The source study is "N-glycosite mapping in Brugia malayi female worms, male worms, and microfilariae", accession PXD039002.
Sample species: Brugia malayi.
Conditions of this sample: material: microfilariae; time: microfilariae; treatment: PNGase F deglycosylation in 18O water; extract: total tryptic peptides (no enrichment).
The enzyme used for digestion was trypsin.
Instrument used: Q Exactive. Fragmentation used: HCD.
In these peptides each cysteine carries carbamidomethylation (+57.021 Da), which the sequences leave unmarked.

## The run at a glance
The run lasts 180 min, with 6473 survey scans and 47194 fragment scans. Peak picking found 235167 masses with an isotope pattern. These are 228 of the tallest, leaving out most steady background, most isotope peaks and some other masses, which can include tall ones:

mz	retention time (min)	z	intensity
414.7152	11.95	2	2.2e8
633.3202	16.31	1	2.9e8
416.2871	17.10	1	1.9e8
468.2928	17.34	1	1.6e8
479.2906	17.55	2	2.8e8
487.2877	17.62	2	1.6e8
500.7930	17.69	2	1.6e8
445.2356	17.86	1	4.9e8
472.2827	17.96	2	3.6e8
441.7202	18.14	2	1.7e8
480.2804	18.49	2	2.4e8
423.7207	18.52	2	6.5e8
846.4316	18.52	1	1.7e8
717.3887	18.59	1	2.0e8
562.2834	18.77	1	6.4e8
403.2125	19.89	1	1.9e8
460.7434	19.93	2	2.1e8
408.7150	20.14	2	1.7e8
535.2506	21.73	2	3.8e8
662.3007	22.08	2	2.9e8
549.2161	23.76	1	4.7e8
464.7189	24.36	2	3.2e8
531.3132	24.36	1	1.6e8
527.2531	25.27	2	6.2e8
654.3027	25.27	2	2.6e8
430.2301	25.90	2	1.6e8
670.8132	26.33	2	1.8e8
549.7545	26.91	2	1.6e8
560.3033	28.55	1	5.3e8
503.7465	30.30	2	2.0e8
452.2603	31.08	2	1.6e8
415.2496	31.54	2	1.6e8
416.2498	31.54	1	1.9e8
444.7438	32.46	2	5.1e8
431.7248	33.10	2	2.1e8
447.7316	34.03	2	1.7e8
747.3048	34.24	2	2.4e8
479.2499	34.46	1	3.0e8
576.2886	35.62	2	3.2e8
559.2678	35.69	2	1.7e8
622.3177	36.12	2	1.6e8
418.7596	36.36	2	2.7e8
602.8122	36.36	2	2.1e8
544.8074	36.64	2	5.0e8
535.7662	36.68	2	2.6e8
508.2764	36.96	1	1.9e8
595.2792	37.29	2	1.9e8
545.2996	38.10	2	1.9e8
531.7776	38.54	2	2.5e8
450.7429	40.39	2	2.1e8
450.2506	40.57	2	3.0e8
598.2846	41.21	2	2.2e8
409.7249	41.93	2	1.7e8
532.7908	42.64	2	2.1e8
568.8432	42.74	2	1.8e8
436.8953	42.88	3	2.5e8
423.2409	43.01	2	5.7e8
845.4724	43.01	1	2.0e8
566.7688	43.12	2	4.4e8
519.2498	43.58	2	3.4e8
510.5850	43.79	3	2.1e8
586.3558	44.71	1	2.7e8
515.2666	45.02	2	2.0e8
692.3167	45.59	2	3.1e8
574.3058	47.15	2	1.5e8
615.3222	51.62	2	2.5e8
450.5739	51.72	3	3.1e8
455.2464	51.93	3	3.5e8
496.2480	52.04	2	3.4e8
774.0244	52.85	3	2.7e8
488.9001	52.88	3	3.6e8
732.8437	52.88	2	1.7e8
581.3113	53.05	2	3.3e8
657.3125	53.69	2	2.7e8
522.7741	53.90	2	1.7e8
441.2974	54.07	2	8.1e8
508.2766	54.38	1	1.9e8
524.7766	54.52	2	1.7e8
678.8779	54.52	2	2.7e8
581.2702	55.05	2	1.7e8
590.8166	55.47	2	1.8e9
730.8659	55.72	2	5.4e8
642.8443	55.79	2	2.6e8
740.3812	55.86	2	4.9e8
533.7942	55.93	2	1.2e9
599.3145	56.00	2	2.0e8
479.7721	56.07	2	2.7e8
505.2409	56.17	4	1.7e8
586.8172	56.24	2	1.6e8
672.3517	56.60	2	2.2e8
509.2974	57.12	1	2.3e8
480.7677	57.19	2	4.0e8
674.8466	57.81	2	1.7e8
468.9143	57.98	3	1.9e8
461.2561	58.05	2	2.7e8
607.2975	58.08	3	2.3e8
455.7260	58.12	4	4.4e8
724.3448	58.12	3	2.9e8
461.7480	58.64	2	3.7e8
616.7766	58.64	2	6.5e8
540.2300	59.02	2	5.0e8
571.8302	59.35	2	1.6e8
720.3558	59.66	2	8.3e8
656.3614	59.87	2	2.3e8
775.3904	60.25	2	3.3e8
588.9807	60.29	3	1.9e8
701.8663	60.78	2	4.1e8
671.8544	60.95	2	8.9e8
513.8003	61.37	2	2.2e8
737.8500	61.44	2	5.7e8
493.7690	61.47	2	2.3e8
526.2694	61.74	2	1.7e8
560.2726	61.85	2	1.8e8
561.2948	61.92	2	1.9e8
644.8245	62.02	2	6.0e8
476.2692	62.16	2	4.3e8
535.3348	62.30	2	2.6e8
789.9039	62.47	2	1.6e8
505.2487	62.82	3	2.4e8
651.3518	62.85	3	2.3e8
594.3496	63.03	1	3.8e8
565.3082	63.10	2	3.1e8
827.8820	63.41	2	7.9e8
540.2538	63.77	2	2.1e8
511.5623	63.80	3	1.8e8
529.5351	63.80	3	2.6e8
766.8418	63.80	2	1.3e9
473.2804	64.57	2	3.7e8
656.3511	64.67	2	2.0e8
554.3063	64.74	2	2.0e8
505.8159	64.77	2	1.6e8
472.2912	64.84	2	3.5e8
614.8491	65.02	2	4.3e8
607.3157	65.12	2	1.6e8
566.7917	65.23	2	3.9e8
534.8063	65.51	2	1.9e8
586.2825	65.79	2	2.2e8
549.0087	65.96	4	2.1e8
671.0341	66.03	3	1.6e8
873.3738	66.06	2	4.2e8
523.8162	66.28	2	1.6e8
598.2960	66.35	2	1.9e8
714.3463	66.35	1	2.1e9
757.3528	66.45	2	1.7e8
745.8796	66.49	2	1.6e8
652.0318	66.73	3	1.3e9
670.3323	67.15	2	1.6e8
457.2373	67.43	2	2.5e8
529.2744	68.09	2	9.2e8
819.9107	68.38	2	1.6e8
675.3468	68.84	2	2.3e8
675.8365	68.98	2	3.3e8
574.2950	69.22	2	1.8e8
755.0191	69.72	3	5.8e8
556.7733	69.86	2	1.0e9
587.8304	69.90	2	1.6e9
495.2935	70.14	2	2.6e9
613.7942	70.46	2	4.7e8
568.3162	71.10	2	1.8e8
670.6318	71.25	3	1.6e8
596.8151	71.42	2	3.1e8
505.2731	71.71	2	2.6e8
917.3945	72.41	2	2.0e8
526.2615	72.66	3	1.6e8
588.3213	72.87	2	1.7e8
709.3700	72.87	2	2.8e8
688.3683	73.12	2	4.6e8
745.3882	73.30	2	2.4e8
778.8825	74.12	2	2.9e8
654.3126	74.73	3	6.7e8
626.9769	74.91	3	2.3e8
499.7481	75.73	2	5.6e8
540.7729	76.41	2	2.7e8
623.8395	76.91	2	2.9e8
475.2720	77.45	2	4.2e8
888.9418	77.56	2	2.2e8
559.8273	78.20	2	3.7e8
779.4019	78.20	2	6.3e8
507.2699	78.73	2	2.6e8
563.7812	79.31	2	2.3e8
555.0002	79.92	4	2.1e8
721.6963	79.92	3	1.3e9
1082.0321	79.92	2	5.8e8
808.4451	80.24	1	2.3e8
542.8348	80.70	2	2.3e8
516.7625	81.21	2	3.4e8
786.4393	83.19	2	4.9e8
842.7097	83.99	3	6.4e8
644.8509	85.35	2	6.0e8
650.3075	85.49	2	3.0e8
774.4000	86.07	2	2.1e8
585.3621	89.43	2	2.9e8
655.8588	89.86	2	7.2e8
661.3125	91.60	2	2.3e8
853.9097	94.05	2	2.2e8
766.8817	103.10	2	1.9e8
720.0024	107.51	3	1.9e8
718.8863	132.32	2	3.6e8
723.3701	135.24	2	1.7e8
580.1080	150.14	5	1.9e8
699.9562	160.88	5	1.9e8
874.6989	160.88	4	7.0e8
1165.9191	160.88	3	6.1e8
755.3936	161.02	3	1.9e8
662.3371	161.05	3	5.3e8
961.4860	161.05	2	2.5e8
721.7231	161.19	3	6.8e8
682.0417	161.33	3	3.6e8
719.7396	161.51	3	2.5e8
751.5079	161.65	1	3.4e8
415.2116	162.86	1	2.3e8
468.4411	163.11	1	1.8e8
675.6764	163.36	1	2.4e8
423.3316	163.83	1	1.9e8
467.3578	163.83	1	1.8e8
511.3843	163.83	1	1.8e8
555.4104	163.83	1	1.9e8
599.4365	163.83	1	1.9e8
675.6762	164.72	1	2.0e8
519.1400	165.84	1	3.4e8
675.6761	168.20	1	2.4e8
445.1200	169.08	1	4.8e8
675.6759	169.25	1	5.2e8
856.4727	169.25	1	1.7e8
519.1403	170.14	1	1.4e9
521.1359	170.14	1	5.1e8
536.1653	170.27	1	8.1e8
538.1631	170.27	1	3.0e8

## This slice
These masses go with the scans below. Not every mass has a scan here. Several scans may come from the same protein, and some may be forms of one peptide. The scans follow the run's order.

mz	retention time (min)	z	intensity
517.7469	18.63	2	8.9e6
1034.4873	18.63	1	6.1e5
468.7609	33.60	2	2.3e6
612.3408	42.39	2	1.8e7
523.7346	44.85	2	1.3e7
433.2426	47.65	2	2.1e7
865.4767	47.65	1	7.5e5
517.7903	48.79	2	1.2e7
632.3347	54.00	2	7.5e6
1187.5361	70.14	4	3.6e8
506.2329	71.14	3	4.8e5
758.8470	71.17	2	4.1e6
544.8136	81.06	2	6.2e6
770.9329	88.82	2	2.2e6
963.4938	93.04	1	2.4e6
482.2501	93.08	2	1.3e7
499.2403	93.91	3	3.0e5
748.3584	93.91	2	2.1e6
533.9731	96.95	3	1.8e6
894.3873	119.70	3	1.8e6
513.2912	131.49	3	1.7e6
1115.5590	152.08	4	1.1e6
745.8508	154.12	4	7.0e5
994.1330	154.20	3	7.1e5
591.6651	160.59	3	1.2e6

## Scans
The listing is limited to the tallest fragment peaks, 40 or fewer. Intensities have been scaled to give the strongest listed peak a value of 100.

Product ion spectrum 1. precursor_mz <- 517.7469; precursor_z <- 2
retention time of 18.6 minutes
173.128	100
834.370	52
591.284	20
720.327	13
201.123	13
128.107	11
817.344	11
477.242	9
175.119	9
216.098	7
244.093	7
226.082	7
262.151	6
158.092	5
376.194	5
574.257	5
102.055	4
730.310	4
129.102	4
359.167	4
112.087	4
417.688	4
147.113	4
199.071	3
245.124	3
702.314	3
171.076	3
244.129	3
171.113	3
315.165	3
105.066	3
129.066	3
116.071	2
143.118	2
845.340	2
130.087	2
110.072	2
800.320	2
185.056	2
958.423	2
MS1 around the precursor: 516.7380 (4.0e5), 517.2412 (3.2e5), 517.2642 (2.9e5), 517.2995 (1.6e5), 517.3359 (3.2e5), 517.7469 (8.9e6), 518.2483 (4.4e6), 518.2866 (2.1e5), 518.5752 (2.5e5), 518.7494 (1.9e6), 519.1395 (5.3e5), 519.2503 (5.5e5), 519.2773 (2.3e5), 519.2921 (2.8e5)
Top hit: SINENTNSR
Match confidence: confident
From: BMA-SEL-9 (bma-sel-9, A0A1U7F459)
Annotated peaks:
  102.055 immonium E
  112.087 immonium R-NH3
  158.092 y(1)-NH3
  173.128 a(2)
  175.119 y(1)
  201.123 b(2)
  216.098 int NT
  226.082 int NE-H2O
  244.093 int NE
  245.124 y(2)-NH3
  262.151 y(2)
  315.165 b(3)
  359.167 y(3)-NH3
  376.194 y(3)
  417.688 y(7)^2
  477.242 y(4)
  574.257 y(5)-NH3
  591.284 y(5)
  702.314 y(6)-H2O
  720.327 y(6)
  817.344 y(7)-NH3
  834.370 y(7)

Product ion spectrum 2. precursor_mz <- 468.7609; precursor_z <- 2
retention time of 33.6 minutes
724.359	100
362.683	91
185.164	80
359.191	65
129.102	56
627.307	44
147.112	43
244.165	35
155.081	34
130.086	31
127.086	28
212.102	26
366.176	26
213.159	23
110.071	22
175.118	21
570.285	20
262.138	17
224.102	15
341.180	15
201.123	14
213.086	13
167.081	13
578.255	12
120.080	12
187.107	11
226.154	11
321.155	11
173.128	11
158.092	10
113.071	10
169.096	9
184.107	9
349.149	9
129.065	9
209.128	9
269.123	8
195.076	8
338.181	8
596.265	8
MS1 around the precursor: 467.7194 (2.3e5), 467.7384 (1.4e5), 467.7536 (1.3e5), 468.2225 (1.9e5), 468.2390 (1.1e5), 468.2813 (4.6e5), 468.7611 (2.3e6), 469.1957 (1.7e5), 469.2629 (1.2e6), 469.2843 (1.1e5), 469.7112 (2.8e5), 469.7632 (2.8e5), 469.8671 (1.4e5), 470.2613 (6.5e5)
Top hit: VLPGPNPDK
Match confidence: confident
From: 6-phosphogluconate dehydrogenase, decarboxylating (Bm13964, A0A1I9G2L1)
Annotated peaks:
  127.086 int PG-CO
  129.102 y(1)-H2O
  130.086 y(1)-NH3
  147.112 y(1)
  155.081 int PG
  184.107 int PN-CO
  185.164 a(2)
  212.102 int PN
  213.086 int PD
  213.159 b(2)
  262.138 y(2)
  269.123 int GPN
  341.180 y(3)-H2O
  359.191 y(3)
  362.683 y(7)^2
  366.176 int PGPN
  570.285 y(5)
  578.255 int PGPNPD
  627.307 y(6)
  724.359 y(7)

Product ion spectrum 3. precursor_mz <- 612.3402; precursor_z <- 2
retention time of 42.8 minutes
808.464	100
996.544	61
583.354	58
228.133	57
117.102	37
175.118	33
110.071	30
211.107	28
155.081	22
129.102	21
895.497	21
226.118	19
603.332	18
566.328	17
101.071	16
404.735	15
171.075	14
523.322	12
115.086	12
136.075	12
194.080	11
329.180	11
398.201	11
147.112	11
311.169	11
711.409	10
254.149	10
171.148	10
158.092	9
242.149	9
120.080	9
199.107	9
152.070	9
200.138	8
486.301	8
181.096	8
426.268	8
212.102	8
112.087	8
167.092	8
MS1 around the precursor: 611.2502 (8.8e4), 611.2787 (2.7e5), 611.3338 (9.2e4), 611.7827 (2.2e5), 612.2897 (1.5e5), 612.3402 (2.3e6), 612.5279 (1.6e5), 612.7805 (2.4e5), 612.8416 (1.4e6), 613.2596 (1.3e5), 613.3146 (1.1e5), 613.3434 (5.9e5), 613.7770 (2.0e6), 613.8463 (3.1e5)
Top hit: VQTSPGAPPTLR
Match confidence: confident
From: Phosphate carrier protein, mitochondrial (Bm13762, A0A0H5SBT6)
Annotated peaks:
  101.071 immonium Q
  112.087 immonium R-NH3
  155.081 int PG
  158.092 y(1)-NH3
  175.118 y(1)
  181.096 int PT-H2O
  199.107 int PT
  200.138 a(2)
  211.107 b(2)-NH3
  226.118 int PGA
  228.133 b(2)
  311.169 b(3)-H2O
  329.180 b(3)
  398.201 b(4)-H2O
  404.735 y(8)^2
  486.301 y(4)
  566.328 y(5)-NH3
  583.354 y(5)
  603.332 parent-H2O^2
  711.409 y(7)
  808.464 y(8)
  895.497 y(9)
  996.544 y(10)

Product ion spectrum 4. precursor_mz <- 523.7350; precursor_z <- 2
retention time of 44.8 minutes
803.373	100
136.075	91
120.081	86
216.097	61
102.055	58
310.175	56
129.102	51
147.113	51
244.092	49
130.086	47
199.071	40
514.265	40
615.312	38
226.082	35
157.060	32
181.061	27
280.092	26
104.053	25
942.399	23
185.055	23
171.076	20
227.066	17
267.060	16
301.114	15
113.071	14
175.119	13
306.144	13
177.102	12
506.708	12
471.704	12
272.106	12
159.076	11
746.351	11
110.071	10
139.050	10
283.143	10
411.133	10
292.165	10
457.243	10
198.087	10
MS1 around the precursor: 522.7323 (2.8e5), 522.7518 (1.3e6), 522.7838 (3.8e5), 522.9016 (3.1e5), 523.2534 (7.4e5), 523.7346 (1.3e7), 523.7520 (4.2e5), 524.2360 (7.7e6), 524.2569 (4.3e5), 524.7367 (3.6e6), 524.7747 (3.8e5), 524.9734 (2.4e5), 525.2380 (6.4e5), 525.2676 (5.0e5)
Top hit: NEGMTGFYK
Match confidence: confident
From: Phosphate carrier protein, mitochondrial (Bm13762, A0A0H5SBT6)
Annotated peaks:
  102.055 immonium E
  104.053 immonium M
  120.081 immonium F
  129.102 y(1)-H2O
  130.086 y(1)-NH3
  136.075 immonium Y
  147.113 y(1)
  159.076 int TG
  216.097 a(2)
  226.082 b(2)-H2O
  227.066 b(2)-NH3
  244.092 b(2)
  292.165 y(2)-H2O
  301.114 b(3)
  306.144 int TGF
  310.175 y(2)
  457.243 y(3)
  514.265 y(4)
  615.312 y(5)
  746.351 y(6)
  803.373 y(7)

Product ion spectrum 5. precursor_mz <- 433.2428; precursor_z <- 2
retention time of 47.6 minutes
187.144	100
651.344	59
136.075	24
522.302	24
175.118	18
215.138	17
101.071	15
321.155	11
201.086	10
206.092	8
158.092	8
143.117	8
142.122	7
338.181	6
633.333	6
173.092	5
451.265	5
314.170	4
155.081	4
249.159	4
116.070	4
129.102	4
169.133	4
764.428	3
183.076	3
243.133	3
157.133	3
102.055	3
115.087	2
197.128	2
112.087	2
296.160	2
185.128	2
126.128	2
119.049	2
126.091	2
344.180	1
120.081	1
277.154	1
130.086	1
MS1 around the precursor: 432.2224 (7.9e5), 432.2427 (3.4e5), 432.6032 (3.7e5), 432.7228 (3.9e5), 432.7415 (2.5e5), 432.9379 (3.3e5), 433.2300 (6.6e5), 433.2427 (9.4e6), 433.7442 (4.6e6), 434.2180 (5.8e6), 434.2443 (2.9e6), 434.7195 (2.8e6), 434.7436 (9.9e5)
Top hit: TLEALYR
Match confidence: confident
From: Phosphate carrier protein, mitochondrial (Bm13762, A0A0H5SBT6)
Annotated peaks:
  102.055 immonium E
  112.087 immonium R-NH3
  136.075 immonium Y
  157.133 int AL-CO
  158.092 y(1)-NH3
  173.092 int EA-CO
  175.118 y(1)
  183.076 int EA-H2O
  185.128 int AL
  187.144 a(2)
  197.128 b(2)-H2O
  201.086 int EA
  215.138 b(2)
  243.133 int LE
  249.159 int LY-CO
  277.154 int LY
  296.160 int LEA-H2O
  314.170 int LEA
  321.155 y(2)-NH3
  338.181 y(2)
  344.180 b(3)
  451.265 y(3)
  522.302 y(4)
  633.333 y(5)-H2O
  651.344 y(5)
  764.428 y(6)

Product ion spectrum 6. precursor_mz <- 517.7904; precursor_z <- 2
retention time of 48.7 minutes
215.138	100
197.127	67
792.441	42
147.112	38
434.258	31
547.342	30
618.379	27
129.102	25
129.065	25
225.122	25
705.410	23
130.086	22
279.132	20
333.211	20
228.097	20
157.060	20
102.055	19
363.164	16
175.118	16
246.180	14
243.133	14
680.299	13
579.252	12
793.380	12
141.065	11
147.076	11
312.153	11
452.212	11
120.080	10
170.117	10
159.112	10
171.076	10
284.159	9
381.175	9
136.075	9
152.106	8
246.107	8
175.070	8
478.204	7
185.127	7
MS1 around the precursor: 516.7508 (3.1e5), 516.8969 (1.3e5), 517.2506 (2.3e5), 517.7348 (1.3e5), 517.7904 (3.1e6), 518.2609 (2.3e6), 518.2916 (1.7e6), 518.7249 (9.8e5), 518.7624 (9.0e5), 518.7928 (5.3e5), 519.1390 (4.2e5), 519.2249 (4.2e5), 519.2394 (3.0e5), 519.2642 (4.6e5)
Top hit: ELSSALTSVK
Match confidence: confident
From: BMA-SEL-9 (bma-sel-9, A0A1U7F459)
Annotated peaks:
  102.055 a(1)
  129.102 y(1)-H2O
  130.086 y(1)-NH3
  147.076 int SS-CO
  147.112 y(1)
  157.060 int SS-H2O
  175.070 int SS
  185.127 int AL
  215.138 a(2)
  225.122 b(2)-H2O
  228.097 int SSA-H2O
  243.133 b(2)
  246.107 int SSA
  246.180 y(2)
  312.153 b(3)-H2O
  333.211 y(3)
  434.258 y(4)
  547.342 y(5)
  618.379 y(6)
  705.410 y(7)
  792.441 y(8)

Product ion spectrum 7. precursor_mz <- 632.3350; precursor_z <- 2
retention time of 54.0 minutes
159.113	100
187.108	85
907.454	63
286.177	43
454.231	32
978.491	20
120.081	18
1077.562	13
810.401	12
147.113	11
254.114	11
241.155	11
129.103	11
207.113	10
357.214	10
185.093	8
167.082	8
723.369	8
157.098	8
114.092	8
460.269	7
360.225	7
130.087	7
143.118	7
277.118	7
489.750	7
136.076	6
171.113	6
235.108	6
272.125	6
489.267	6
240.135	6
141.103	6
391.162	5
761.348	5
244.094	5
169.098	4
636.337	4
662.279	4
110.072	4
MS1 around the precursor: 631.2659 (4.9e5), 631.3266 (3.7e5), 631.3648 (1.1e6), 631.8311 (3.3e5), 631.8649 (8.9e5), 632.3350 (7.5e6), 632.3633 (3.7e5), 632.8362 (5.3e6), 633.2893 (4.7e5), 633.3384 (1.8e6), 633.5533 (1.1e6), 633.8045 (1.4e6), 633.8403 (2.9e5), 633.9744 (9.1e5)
Top hit: SVVAPSSFENVK
Match confidence: confident
From: GTP-binding protein (Q86RA4)
Annotated peaks:
  120.081 immonium F
  129.103 y(1)-H2O
  130.087 y(1)-NH3
  143.118 int VA-CO
  147.113 y(1)
  157.098 int PS-CO
  159.113 a(2)
  167.082 int PS-H2O
  169.098 b(2)-H2O
  171.113 int VA
  185.093 int PS
  187.108 b(2)
  207.113 int SF-CO
  235.108 int SF
  244.094 int EN
  254.114 int PSS-H2O
  272.125 int PSS
  277.118 int FE
  286.177 b(3)
  357.214 b(4)
  360.225 y(3)
  391.162 int FEN
  454.231 y(8)^2
  489.267 y(4)
  489.750 y(9)^2
  636.337 y(5)
  662.279 int PSSFEN
  723.369 y(6)
  810.401 y(7)
  907.454 y(8)
  978.491 y(9)
  1077.562 y(10)

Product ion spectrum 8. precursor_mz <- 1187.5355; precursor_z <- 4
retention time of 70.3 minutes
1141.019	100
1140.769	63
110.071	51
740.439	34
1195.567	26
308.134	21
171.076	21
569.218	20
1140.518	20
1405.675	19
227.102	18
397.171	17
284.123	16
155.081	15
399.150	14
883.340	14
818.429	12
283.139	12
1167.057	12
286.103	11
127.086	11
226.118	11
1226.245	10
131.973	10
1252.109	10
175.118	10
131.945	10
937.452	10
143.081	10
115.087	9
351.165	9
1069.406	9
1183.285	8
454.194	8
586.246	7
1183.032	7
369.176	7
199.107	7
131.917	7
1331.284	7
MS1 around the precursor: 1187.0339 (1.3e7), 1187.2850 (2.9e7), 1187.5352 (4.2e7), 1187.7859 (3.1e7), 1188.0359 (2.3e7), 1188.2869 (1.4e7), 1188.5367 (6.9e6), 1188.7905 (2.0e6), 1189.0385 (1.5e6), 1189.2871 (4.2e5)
Top hit: not identified

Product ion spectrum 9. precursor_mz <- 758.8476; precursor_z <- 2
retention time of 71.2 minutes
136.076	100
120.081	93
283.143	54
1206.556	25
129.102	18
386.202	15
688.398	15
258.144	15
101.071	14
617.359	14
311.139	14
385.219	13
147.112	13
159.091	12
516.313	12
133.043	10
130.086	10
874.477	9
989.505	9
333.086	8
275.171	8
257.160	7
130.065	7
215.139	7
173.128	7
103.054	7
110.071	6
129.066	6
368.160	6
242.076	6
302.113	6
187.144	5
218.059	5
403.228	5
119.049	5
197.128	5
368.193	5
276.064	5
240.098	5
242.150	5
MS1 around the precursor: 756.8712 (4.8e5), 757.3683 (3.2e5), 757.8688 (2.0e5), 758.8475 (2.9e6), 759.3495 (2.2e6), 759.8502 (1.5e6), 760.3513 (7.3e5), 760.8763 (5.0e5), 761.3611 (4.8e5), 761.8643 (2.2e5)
Top hit: FYGCDWATLQQK
Match confidence: confident
From: protein-histidine N-methyltransferase (Bm10832, A0A0K0IPP0)
Annotated peaks:
  101.071 immonium Q
  120.081 immonium F
  129.102 y(1)-H2O
  130.086 y(1)-NH3
  133.043 immonium C(cam)
  136.076 immonium Y
  147.112 y(1)
  159.091 immonium W
  187.144 int TL-CO
  197.128 int TL-H2O
  215.139 int TL
  218.059 int GC
  242.150 int LQ
  257.160 y(2)-H2O
  258.144 y(2)-NH3
  275.171 y(2)
  276.064 int CD
  283.143 a(2)
  302.113 int DW
  311.139 b(2)
  333.086 int GCD
  368.160 b(3)
  385.219 y(3)-H2O
  386.202 y(3)-NH3
  403.228 y(3)
  516.313 y(4)
  617.359 y(5)
  688.398 y(6)
  874.477 y(7)
  989.505 y(8)
  1206.556 y(10)

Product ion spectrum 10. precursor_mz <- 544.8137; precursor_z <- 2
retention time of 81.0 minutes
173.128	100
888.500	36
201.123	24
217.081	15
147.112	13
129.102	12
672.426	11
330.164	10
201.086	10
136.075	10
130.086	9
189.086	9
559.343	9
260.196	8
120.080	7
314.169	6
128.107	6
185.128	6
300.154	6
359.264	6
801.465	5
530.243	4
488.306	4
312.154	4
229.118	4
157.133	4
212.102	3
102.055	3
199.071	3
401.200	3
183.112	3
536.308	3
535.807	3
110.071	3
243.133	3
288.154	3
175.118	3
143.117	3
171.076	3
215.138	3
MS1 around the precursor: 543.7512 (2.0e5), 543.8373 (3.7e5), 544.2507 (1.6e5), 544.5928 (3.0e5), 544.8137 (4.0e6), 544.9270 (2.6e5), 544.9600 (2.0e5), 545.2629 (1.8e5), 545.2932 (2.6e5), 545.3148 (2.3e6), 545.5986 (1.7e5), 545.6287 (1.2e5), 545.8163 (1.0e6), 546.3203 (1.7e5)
Top hit: SLSELAEVLK
Match confidence: confident
From: 6-phosphogluconate dehydrogenase, decarboxylating (Bm13964, A0A1I9G2L1)
Annotated peaks:
  102.055 immonium E
  129.102 y(1)-H2O
  130.086 y(1)-NH3
  147.112 y(1)
  157.133 int LA-CO
  173.128 a(2)
  183.112 b(2)-H2O
  185.128 int LA
  189.086 int SE-CO
  199.071 int SE-H2O
  201.086 int AE
  201.123 b(2)
  215.138 int EL-CO
  217.081 int SE
  229.118 int EV
  243.133 int EL
  260.196 y(2)
  288.154 b(3)
  300.154 int AEV
  312.154 int LSE-H2O
  314.169 int ELA
  330.164 int LSE
  359.264 y(3)
  401.200 int SELA
  488.306 y(4)
  535.807 parent-H2O^2
  536.308 parent-H2O^2 13C
  559.343 y(5)
  672.426 y(6)
  801.465 y(7)
  888.500 y(8)

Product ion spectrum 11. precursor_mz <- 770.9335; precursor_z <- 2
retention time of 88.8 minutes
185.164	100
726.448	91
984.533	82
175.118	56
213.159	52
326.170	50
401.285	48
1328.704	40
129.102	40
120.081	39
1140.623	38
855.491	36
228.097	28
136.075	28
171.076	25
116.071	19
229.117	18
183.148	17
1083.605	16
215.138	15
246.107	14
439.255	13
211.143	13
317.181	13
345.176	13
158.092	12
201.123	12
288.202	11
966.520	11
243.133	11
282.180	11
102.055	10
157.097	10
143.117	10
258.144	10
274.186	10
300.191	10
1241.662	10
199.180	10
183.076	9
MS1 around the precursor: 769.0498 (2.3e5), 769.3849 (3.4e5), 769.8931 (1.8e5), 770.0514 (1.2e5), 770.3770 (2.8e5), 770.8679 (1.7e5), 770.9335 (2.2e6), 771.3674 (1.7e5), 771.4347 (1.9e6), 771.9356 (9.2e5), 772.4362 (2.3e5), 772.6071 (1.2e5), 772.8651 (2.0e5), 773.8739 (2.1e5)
Top hit: IVSTGVEEPLDLIR
Match confidence: confident
From: U6 snRNA-associated Sm-like protein LSm3 (bma-lsm-3, A0A0H5S714)
Annotated peaks:
  102.055 immonium E
  129.102 int GV-CO
  157.097 int GV
  158.092 y(1)-NH3
  175.118 y(1)
  183.148 int PL-CO
  185.164 a(2)
  201.123 int VE-CO
  211.143 int PL
  213.159 b(2)
  228.097 int STG-H2O
  229.117 int VE
  246.107 int STG
  258.144 int TGV
  282.180 b(3)-H2O
  288.202 y(2)
  300.191 b(3)
  326.170 int PLD
  345.176 int VSTG
  401.285 y(3)
  439.255 int PLDL
  726.448 y(6)
  855.491 y(7)
  966.520 y(8)-H2O
  984.533 y(8)
  1083.605 y(9)
  1140.623 y(10)
  1241.662 y(11)
  1328.704 y(12)

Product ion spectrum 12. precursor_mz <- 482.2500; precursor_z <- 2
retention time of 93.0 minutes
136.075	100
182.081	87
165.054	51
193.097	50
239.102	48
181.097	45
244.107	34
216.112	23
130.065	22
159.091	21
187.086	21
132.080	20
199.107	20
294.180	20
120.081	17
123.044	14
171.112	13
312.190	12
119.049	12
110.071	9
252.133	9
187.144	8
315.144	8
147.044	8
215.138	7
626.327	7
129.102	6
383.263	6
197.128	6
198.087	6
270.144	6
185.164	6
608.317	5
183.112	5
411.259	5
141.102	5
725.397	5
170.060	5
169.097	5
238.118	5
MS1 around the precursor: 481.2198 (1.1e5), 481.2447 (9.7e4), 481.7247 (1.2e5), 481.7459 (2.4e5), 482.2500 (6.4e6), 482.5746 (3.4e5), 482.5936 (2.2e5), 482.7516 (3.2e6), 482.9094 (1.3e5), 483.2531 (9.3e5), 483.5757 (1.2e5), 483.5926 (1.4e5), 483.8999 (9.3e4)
Top hit: GWAPTLVGY
Match confidence: confident
From: Phosphate carrier protein, mitochondrial (Bm13762, A0A0H5SBT6)
Annotated peaks:
  136.075 immonium Y
  141.102 int AP-CO
  159.091 immonium W
  169.097 int AP
  171.112 int PT-CO
  181.097 int PT-H2O
  182.081 y(1)
  187.144 int TL-CO
  197.128 int TL-H2O
  199.107 int PT
  215.138 int TL
  216.112 a(2)
  239.102 y(2)
  244.107 b(2)
  252.133 int APT-H2O
  270.144 int APT
  294.180 int PTL-H2O
  312.190 int PTL
  315.144 b(3)
  411.259 int PTLV
  608.317 b(6)-H2O
  626.327 b(6)
  725.397 b(7)

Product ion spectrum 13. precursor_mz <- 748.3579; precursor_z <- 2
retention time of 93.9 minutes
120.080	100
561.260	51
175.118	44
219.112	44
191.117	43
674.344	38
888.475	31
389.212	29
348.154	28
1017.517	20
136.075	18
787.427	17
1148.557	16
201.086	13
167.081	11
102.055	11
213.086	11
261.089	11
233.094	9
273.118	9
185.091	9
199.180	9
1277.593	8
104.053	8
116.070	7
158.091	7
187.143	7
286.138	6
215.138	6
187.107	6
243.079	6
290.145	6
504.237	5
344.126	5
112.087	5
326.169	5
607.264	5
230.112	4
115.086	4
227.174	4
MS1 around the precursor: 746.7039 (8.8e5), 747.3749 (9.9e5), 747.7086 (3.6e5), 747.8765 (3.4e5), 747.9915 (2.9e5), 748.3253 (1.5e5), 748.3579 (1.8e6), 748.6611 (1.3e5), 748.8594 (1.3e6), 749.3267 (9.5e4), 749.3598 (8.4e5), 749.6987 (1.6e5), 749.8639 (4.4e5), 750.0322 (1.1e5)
Top hit: FAEMETLLGDVDR
Match confidence: confident
From: TPR_REGION domain-containing protein (Bm13922, A0A4E9FPB5)
Annotated peaks:
  102.055 immonium E
  104.053 immonium M
  112.087 immonium R-NH3
  120.080 immonium F
  158.091 y(1)-NH3
  175.118 y(1)
  187.143 int TL-CO
  191.117 a(2)
  199.180 int LL-CO
  201.086 int AE
  215.138 int TL
  219.112 b(2)
  227.174 int LL
  233.094 int EM-CO
  243.079 int EM-H2O
  261.089 int EM
  273.118 y(2)-NH3
  286.138 int LGD
  290.145 y(2)
  348.154 b(3)
  389.212 y(3)
  504.237 y(4)
  561.260 y(5)
  674.344 y(6)
  787.427 y(7)
  888.475 y(8)
  1017.517 y(9)
  1148.557 y(10)
  1277.593 y(11)

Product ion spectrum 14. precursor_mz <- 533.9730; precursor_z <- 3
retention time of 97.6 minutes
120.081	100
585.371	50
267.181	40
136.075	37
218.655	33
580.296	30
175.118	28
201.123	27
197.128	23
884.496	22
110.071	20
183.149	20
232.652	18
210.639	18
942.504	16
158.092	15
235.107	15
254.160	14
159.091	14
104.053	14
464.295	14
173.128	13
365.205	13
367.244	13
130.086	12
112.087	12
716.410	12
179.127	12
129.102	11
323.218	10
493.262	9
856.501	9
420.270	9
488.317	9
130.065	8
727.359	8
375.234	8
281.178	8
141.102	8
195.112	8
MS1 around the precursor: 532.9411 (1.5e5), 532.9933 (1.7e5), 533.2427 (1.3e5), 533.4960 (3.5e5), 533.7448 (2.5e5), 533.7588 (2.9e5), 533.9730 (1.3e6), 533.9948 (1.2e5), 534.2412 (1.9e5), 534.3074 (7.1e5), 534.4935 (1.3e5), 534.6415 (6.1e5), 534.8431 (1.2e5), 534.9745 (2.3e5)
Top hit: LPRPPPPEMPLSLR
Match confidence: confident
From: Phosphate carrier protein, mitochondrial (Bm13762, A0A0H5SBT6)
Annotated peaks:
  104.053 immonium M
  112.087 immonium R-NH3
  158.092 y(1)-NH3
  175.118 y(1)
  183.149 a(2)
  232.652 b(4)^2
  281.178 b(5)^2
  367.244 b(3)
  375.234 y(3)
  464.295 b(4)
  488.317 y(4)
  585.371 y(5)
  716.410 y(6)
  856.501 a(8)
  884.496 b(8)
  942.504 y(8)

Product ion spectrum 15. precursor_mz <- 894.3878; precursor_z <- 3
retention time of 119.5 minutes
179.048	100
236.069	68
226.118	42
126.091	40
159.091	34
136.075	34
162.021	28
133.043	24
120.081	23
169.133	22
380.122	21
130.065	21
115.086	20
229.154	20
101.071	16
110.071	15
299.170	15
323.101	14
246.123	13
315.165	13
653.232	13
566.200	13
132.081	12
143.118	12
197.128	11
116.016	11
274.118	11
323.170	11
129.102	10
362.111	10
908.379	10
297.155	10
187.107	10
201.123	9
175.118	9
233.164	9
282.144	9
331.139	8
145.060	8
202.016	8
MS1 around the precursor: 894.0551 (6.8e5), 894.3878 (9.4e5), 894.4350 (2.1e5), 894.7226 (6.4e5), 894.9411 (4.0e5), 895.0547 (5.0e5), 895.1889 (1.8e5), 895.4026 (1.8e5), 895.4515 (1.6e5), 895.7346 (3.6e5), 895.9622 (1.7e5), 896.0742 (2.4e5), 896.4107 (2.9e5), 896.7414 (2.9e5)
Top hit: none found

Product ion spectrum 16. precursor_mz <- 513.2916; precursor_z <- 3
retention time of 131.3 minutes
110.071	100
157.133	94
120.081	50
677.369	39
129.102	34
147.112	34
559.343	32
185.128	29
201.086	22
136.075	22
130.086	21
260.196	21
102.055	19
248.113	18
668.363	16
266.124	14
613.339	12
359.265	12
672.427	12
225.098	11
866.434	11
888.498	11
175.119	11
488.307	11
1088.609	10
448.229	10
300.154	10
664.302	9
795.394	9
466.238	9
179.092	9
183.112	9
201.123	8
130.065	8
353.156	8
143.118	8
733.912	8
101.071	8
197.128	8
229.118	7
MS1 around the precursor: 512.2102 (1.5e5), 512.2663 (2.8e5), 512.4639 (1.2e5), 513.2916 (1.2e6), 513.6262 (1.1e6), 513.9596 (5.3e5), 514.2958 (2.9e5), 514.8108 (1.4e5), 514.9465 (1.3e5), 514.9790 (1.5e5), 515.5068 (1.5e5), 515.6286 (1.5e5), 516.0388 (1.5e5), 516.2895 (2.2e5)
Compared with scan 10, this peptide measures about 449.24 Da heavier. Recurring here: that scan's y(1), y(2), y(3), y(4), y(5), y(6) and y(8).
Top hit: ALGAHSLSELAEVLK
Match confidence: confident
From: 6-phosphogluconate dehydrogenase, decarboxylating (Bm13964, A0A1I9G2L1)
Annotated peaks:
  102.055 immonium E
  110.071 immonium H
  129.102 y(1)-H2O
  130.086 y(1)-NH3
  147.112 y(1)
  157.133 a(2)
  183.112 int SL-H2O
  185.128 b(2)
  201.086 int AE
  201.123 int SL
  225.098 int HS
  229.118 int EV
  260.196 y(2)
  266.124 int GAH
  300.154 int AEV
  353.156 int GAHS
  359.265 y(3)
  488.307 y(4)
  559.343 y(5)
  613.339 y(11)^2
  668.363 y(13)-H2O^2
  672.427 y(6)
  677.369 y(13)^2
  733.912 y(14)^2
  866.434 b(9)
  888.498 y(8)
  1088.609 y(10)

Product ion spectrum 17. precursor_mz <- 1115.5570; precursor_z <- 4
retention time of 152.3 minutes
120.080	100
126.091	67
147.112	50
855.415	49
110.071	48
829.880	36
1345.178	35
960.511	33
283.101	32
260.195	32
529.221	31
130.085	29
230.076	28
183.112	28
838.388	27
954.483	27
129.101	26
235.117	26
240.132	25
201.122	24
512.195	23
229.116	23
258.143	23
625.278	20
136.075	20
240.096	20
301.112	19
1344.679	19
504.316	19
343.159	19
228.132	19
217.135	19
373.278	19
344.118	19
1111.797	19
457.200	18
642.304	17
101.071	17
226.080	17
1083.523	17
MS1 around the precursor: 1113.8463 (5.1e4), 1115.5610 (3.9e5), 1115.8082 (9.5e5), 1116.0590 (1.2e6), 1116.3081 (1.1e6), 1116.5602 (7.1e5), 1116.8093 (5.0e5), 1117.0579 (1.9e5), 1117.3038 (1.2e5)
Top hit: no confident match

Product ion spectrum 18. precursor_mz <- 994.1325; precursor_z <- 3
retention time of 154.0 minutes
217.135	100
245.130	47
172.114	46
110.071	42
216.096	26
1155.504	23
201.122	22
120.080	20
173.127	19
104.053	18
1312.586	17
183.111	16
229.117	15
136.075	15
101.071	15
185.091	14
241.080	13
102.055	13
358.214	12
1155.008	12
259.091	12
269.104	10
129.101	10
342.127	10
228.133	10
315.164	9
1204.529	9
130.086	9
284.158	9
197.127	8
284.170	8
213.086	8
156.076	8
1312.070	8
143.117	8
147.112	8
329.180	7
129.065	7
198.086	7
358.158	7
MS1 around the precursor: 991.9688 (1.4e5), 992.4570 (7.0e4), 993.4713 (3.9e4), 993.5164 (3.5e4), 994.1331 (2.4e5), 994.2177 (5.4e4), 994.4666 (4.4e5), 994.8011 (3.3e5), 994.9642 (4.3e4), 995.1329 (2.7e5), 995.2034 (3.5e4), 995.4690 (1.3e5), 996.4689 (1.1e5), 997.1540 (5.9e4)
Top hit: MILSQVEETVTTVELDEENFEEMHK
Match confidence: fairly confident
From: U6 snRNA-associated Sm-like protein LSm3 (bma-lsm-3, A0A0H5S714)
Annotated peaks:
  101.071 immonium Q
  102.055 immonium E
  104.053 immonium M
  110.071 immonium H
  120.080 immonium F
  129.101 y(1)-H2O
  130.086 y(1)-NH3
  147.112 y(1)
  173.127 int LS-CO
  183.111 int LS-H2O
  198.086 int SQ-H2O
  201.122 int LS
  216.096 int SQ
  217.135 a(2)
  228.133 int QV
  229.117 int VE
  241.080 int EE-H2O
  245.130 b(2)
  259.091 int EE
  269.104 int MH
  284.170 y(2)
  315.164 int SQV
  329.180 int LSQ
  358.158 int VEE
  358.214 b(3)
  1155.008 y(19)^2
  1155.504 y(19)^2 13C
  1204.529 y(20)^2
  1312.070 y(22)^2

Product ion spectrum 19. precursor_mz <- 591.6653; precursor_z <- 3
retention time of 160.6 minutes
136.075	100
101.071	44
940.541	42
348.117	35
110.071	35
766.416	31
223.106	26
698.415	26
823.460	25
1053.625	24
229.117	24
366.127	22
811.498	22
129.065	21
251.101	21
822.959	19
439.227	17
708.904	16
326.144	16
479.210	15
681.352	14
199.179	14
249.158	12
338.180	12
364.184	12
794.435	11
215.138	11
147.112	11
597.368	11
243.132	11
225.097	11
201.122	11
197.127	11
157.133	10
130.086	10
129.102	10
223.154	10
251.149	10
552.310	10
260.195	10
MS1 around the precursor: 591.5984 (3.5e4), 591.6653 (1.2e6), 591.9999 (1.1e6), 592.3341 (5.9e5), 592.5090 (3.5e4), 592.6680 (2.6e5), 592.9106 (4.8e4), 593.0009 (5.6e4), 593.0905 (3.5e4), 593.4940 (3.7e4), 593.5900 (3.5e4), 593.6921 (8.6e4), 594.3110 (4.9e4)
Top hit: GALDSYLIEITSHILK
Match confidence: confident
From: 6-phosphogluconate dehydrogenase, decarboxylating (Bm13964, A0A1I9G2L1)
Annotated peaks:
  101.071 a(2)
  110.071 immonium H
  129.065 b(2)
  129.102 y(1)-H2O
  130.086 y(1)-NH3
  136.075 immonium Y
  147.112 y(1)
  197.127 int IT-H2O
  201.122 int LD-CO
  215.138 int IT
  223.106 int SY-CO
  223.154 int HI-CO
  225.097 int SH
  229.117 int LD
  243.132 int IE
  251.101 int SY
  251.149 int HI
  260.195 y(2)
  326.144 int TSH
  338.180 int SHI
  348.117 int DSY-H2O
  364.184 int SYL
  366.127 int DSY
  439.227 int ITSH
  479.210 int LDSY
  597.368 y(5)
  698.415 y(6)
  708.904 y(12)^2
  766.416 y(13)^2
  811.498 y(7)
  822.959 y(14)^2
  823.460 y(14)^2 13C
  940.541 y(8)
  1053.625 y(9)

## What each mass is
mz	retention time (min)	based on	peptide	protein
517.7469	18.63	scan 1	SINENTNSR	bma-sel-9
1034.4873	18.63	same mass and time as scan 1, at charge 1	SINENTNSR	bma-sel-9
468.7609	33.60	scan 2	VLPGPNPDK	6-phosphogluconate dehydrogenase, decarboxylating (A0A1I9G2L1)
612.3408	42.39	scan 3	VQTSPGAPPTLR	Phosphate carrier protein, mitochondrial (A0A0H5SBT6)
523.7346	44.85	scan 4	NEGMTGFYK	Phosphate carrier protein, mitochondrial (A0A0H5SBT6)
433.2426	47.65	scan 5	TLEALYR	Phosphate carrier protein, mitochondrial (A0A0H5SBT6)
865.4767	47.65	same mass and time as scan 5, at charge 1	TLEALYR	Phosphate carrier protein, mitochondrial (A0A0H5SBT6)
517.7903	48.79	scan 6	ELSSALTSVK	bma-sel-9
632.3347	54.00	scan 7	SVVAPSSFENVK	GTP-binding protein (Q86RA4)
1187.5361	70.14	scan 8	no label	-
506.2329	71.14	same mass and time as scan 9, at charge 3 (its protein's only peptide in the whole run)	FYGCDWATLQQK	protein-histidine N-methyltransferase (A0A0K0IPP0) (rests on one peptide)
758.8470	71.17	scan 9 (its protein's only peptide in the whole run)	FYGCDWATLQQK	protein-histidine N-methyltransferase (A0A0K0IPP0) (rests on one peptide)
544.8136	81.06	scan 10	SLSELAEVLK	6-phosphogluconate dehydrogenase, decarboxylating (A0A1I9G2L1)
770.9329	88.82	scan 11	IVSTGVEEPLDLIR	bma-lsm-3
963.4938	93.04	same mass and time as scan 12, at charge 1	GWAPTLVGY	Phosphate carrier protein, mitochondrial (A0A0H5SBT6)
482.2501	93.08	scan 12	GWAPTLVGY	Phosphate carrier protein, mitochondrial (A0A0H5SBT6)
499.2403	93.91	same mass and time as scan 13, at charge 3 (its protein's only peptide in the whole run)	FAEMETLLGDVDR	TPR_REGION domain-containing protein (A0A4E9FPB5) (rests on one peptide)
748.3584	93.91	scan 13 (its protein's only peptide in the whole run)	FAEMETLLGDVDR	TPR_REGION domain-containing protein (A0A4E9FPB5) (rests on one peptide)
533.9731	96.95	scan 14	LPRPPPPEMPLSLR	Phosphate carrier protein, mitochondrial (A0A0H5SBT6)
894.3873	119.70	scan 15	no label	-
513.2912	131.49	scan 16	ALGAHSLSELAEVLK	6-phosphogluconate dehydrogenase, decarboxylating (A0A1I9G2L1)
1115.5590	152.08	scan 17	no label	-
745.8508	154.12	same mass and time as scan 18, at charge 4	MILSQVEETVTTVELDEENFEEMHK	bma-lsm-3
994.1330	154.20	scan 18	MILSQVEETVTTVELDEENFEEMHK	bma-lsm-3
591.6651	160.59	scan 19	GALDSYLIEITSHILK	6-phosphogluconate dehydrogenase, decarboxylating (A0A1I9G2L1)

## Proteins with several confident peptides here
- Scans 1 and 6: 2 peptides of BMA-SEL-9 (bma-sel-9, A0A1U7F459). These scans cover residues 141-150 and 165-173 of its 206 residues.
- Scans 2, 10, 16 and 19: 4 peptides of 6-phosphogluconate dehydrogenase, decarboxylating (Bm13964, A0A1I9G2L1). These scans cover residues 57-71, 279-294 and 356-364 of its 538 residues.
- Scans 3, 4, 5, 12 and 14: 5 peptides of Phosphate carrier protein, mitochondrial (Bm13762, A0A0H5SBT6). These scans cover residues 138-146, 206-217, 226-234, 257-263 and 358-371 of its 380 residues.
- Scans 11 and 18: 2 peptides of U6 snRNA-associated Sm-like protein LSm3 (bma-lsm-3, A0A0H5S714). These scans cover residues 29-42 and 72-96 of its 122 residues.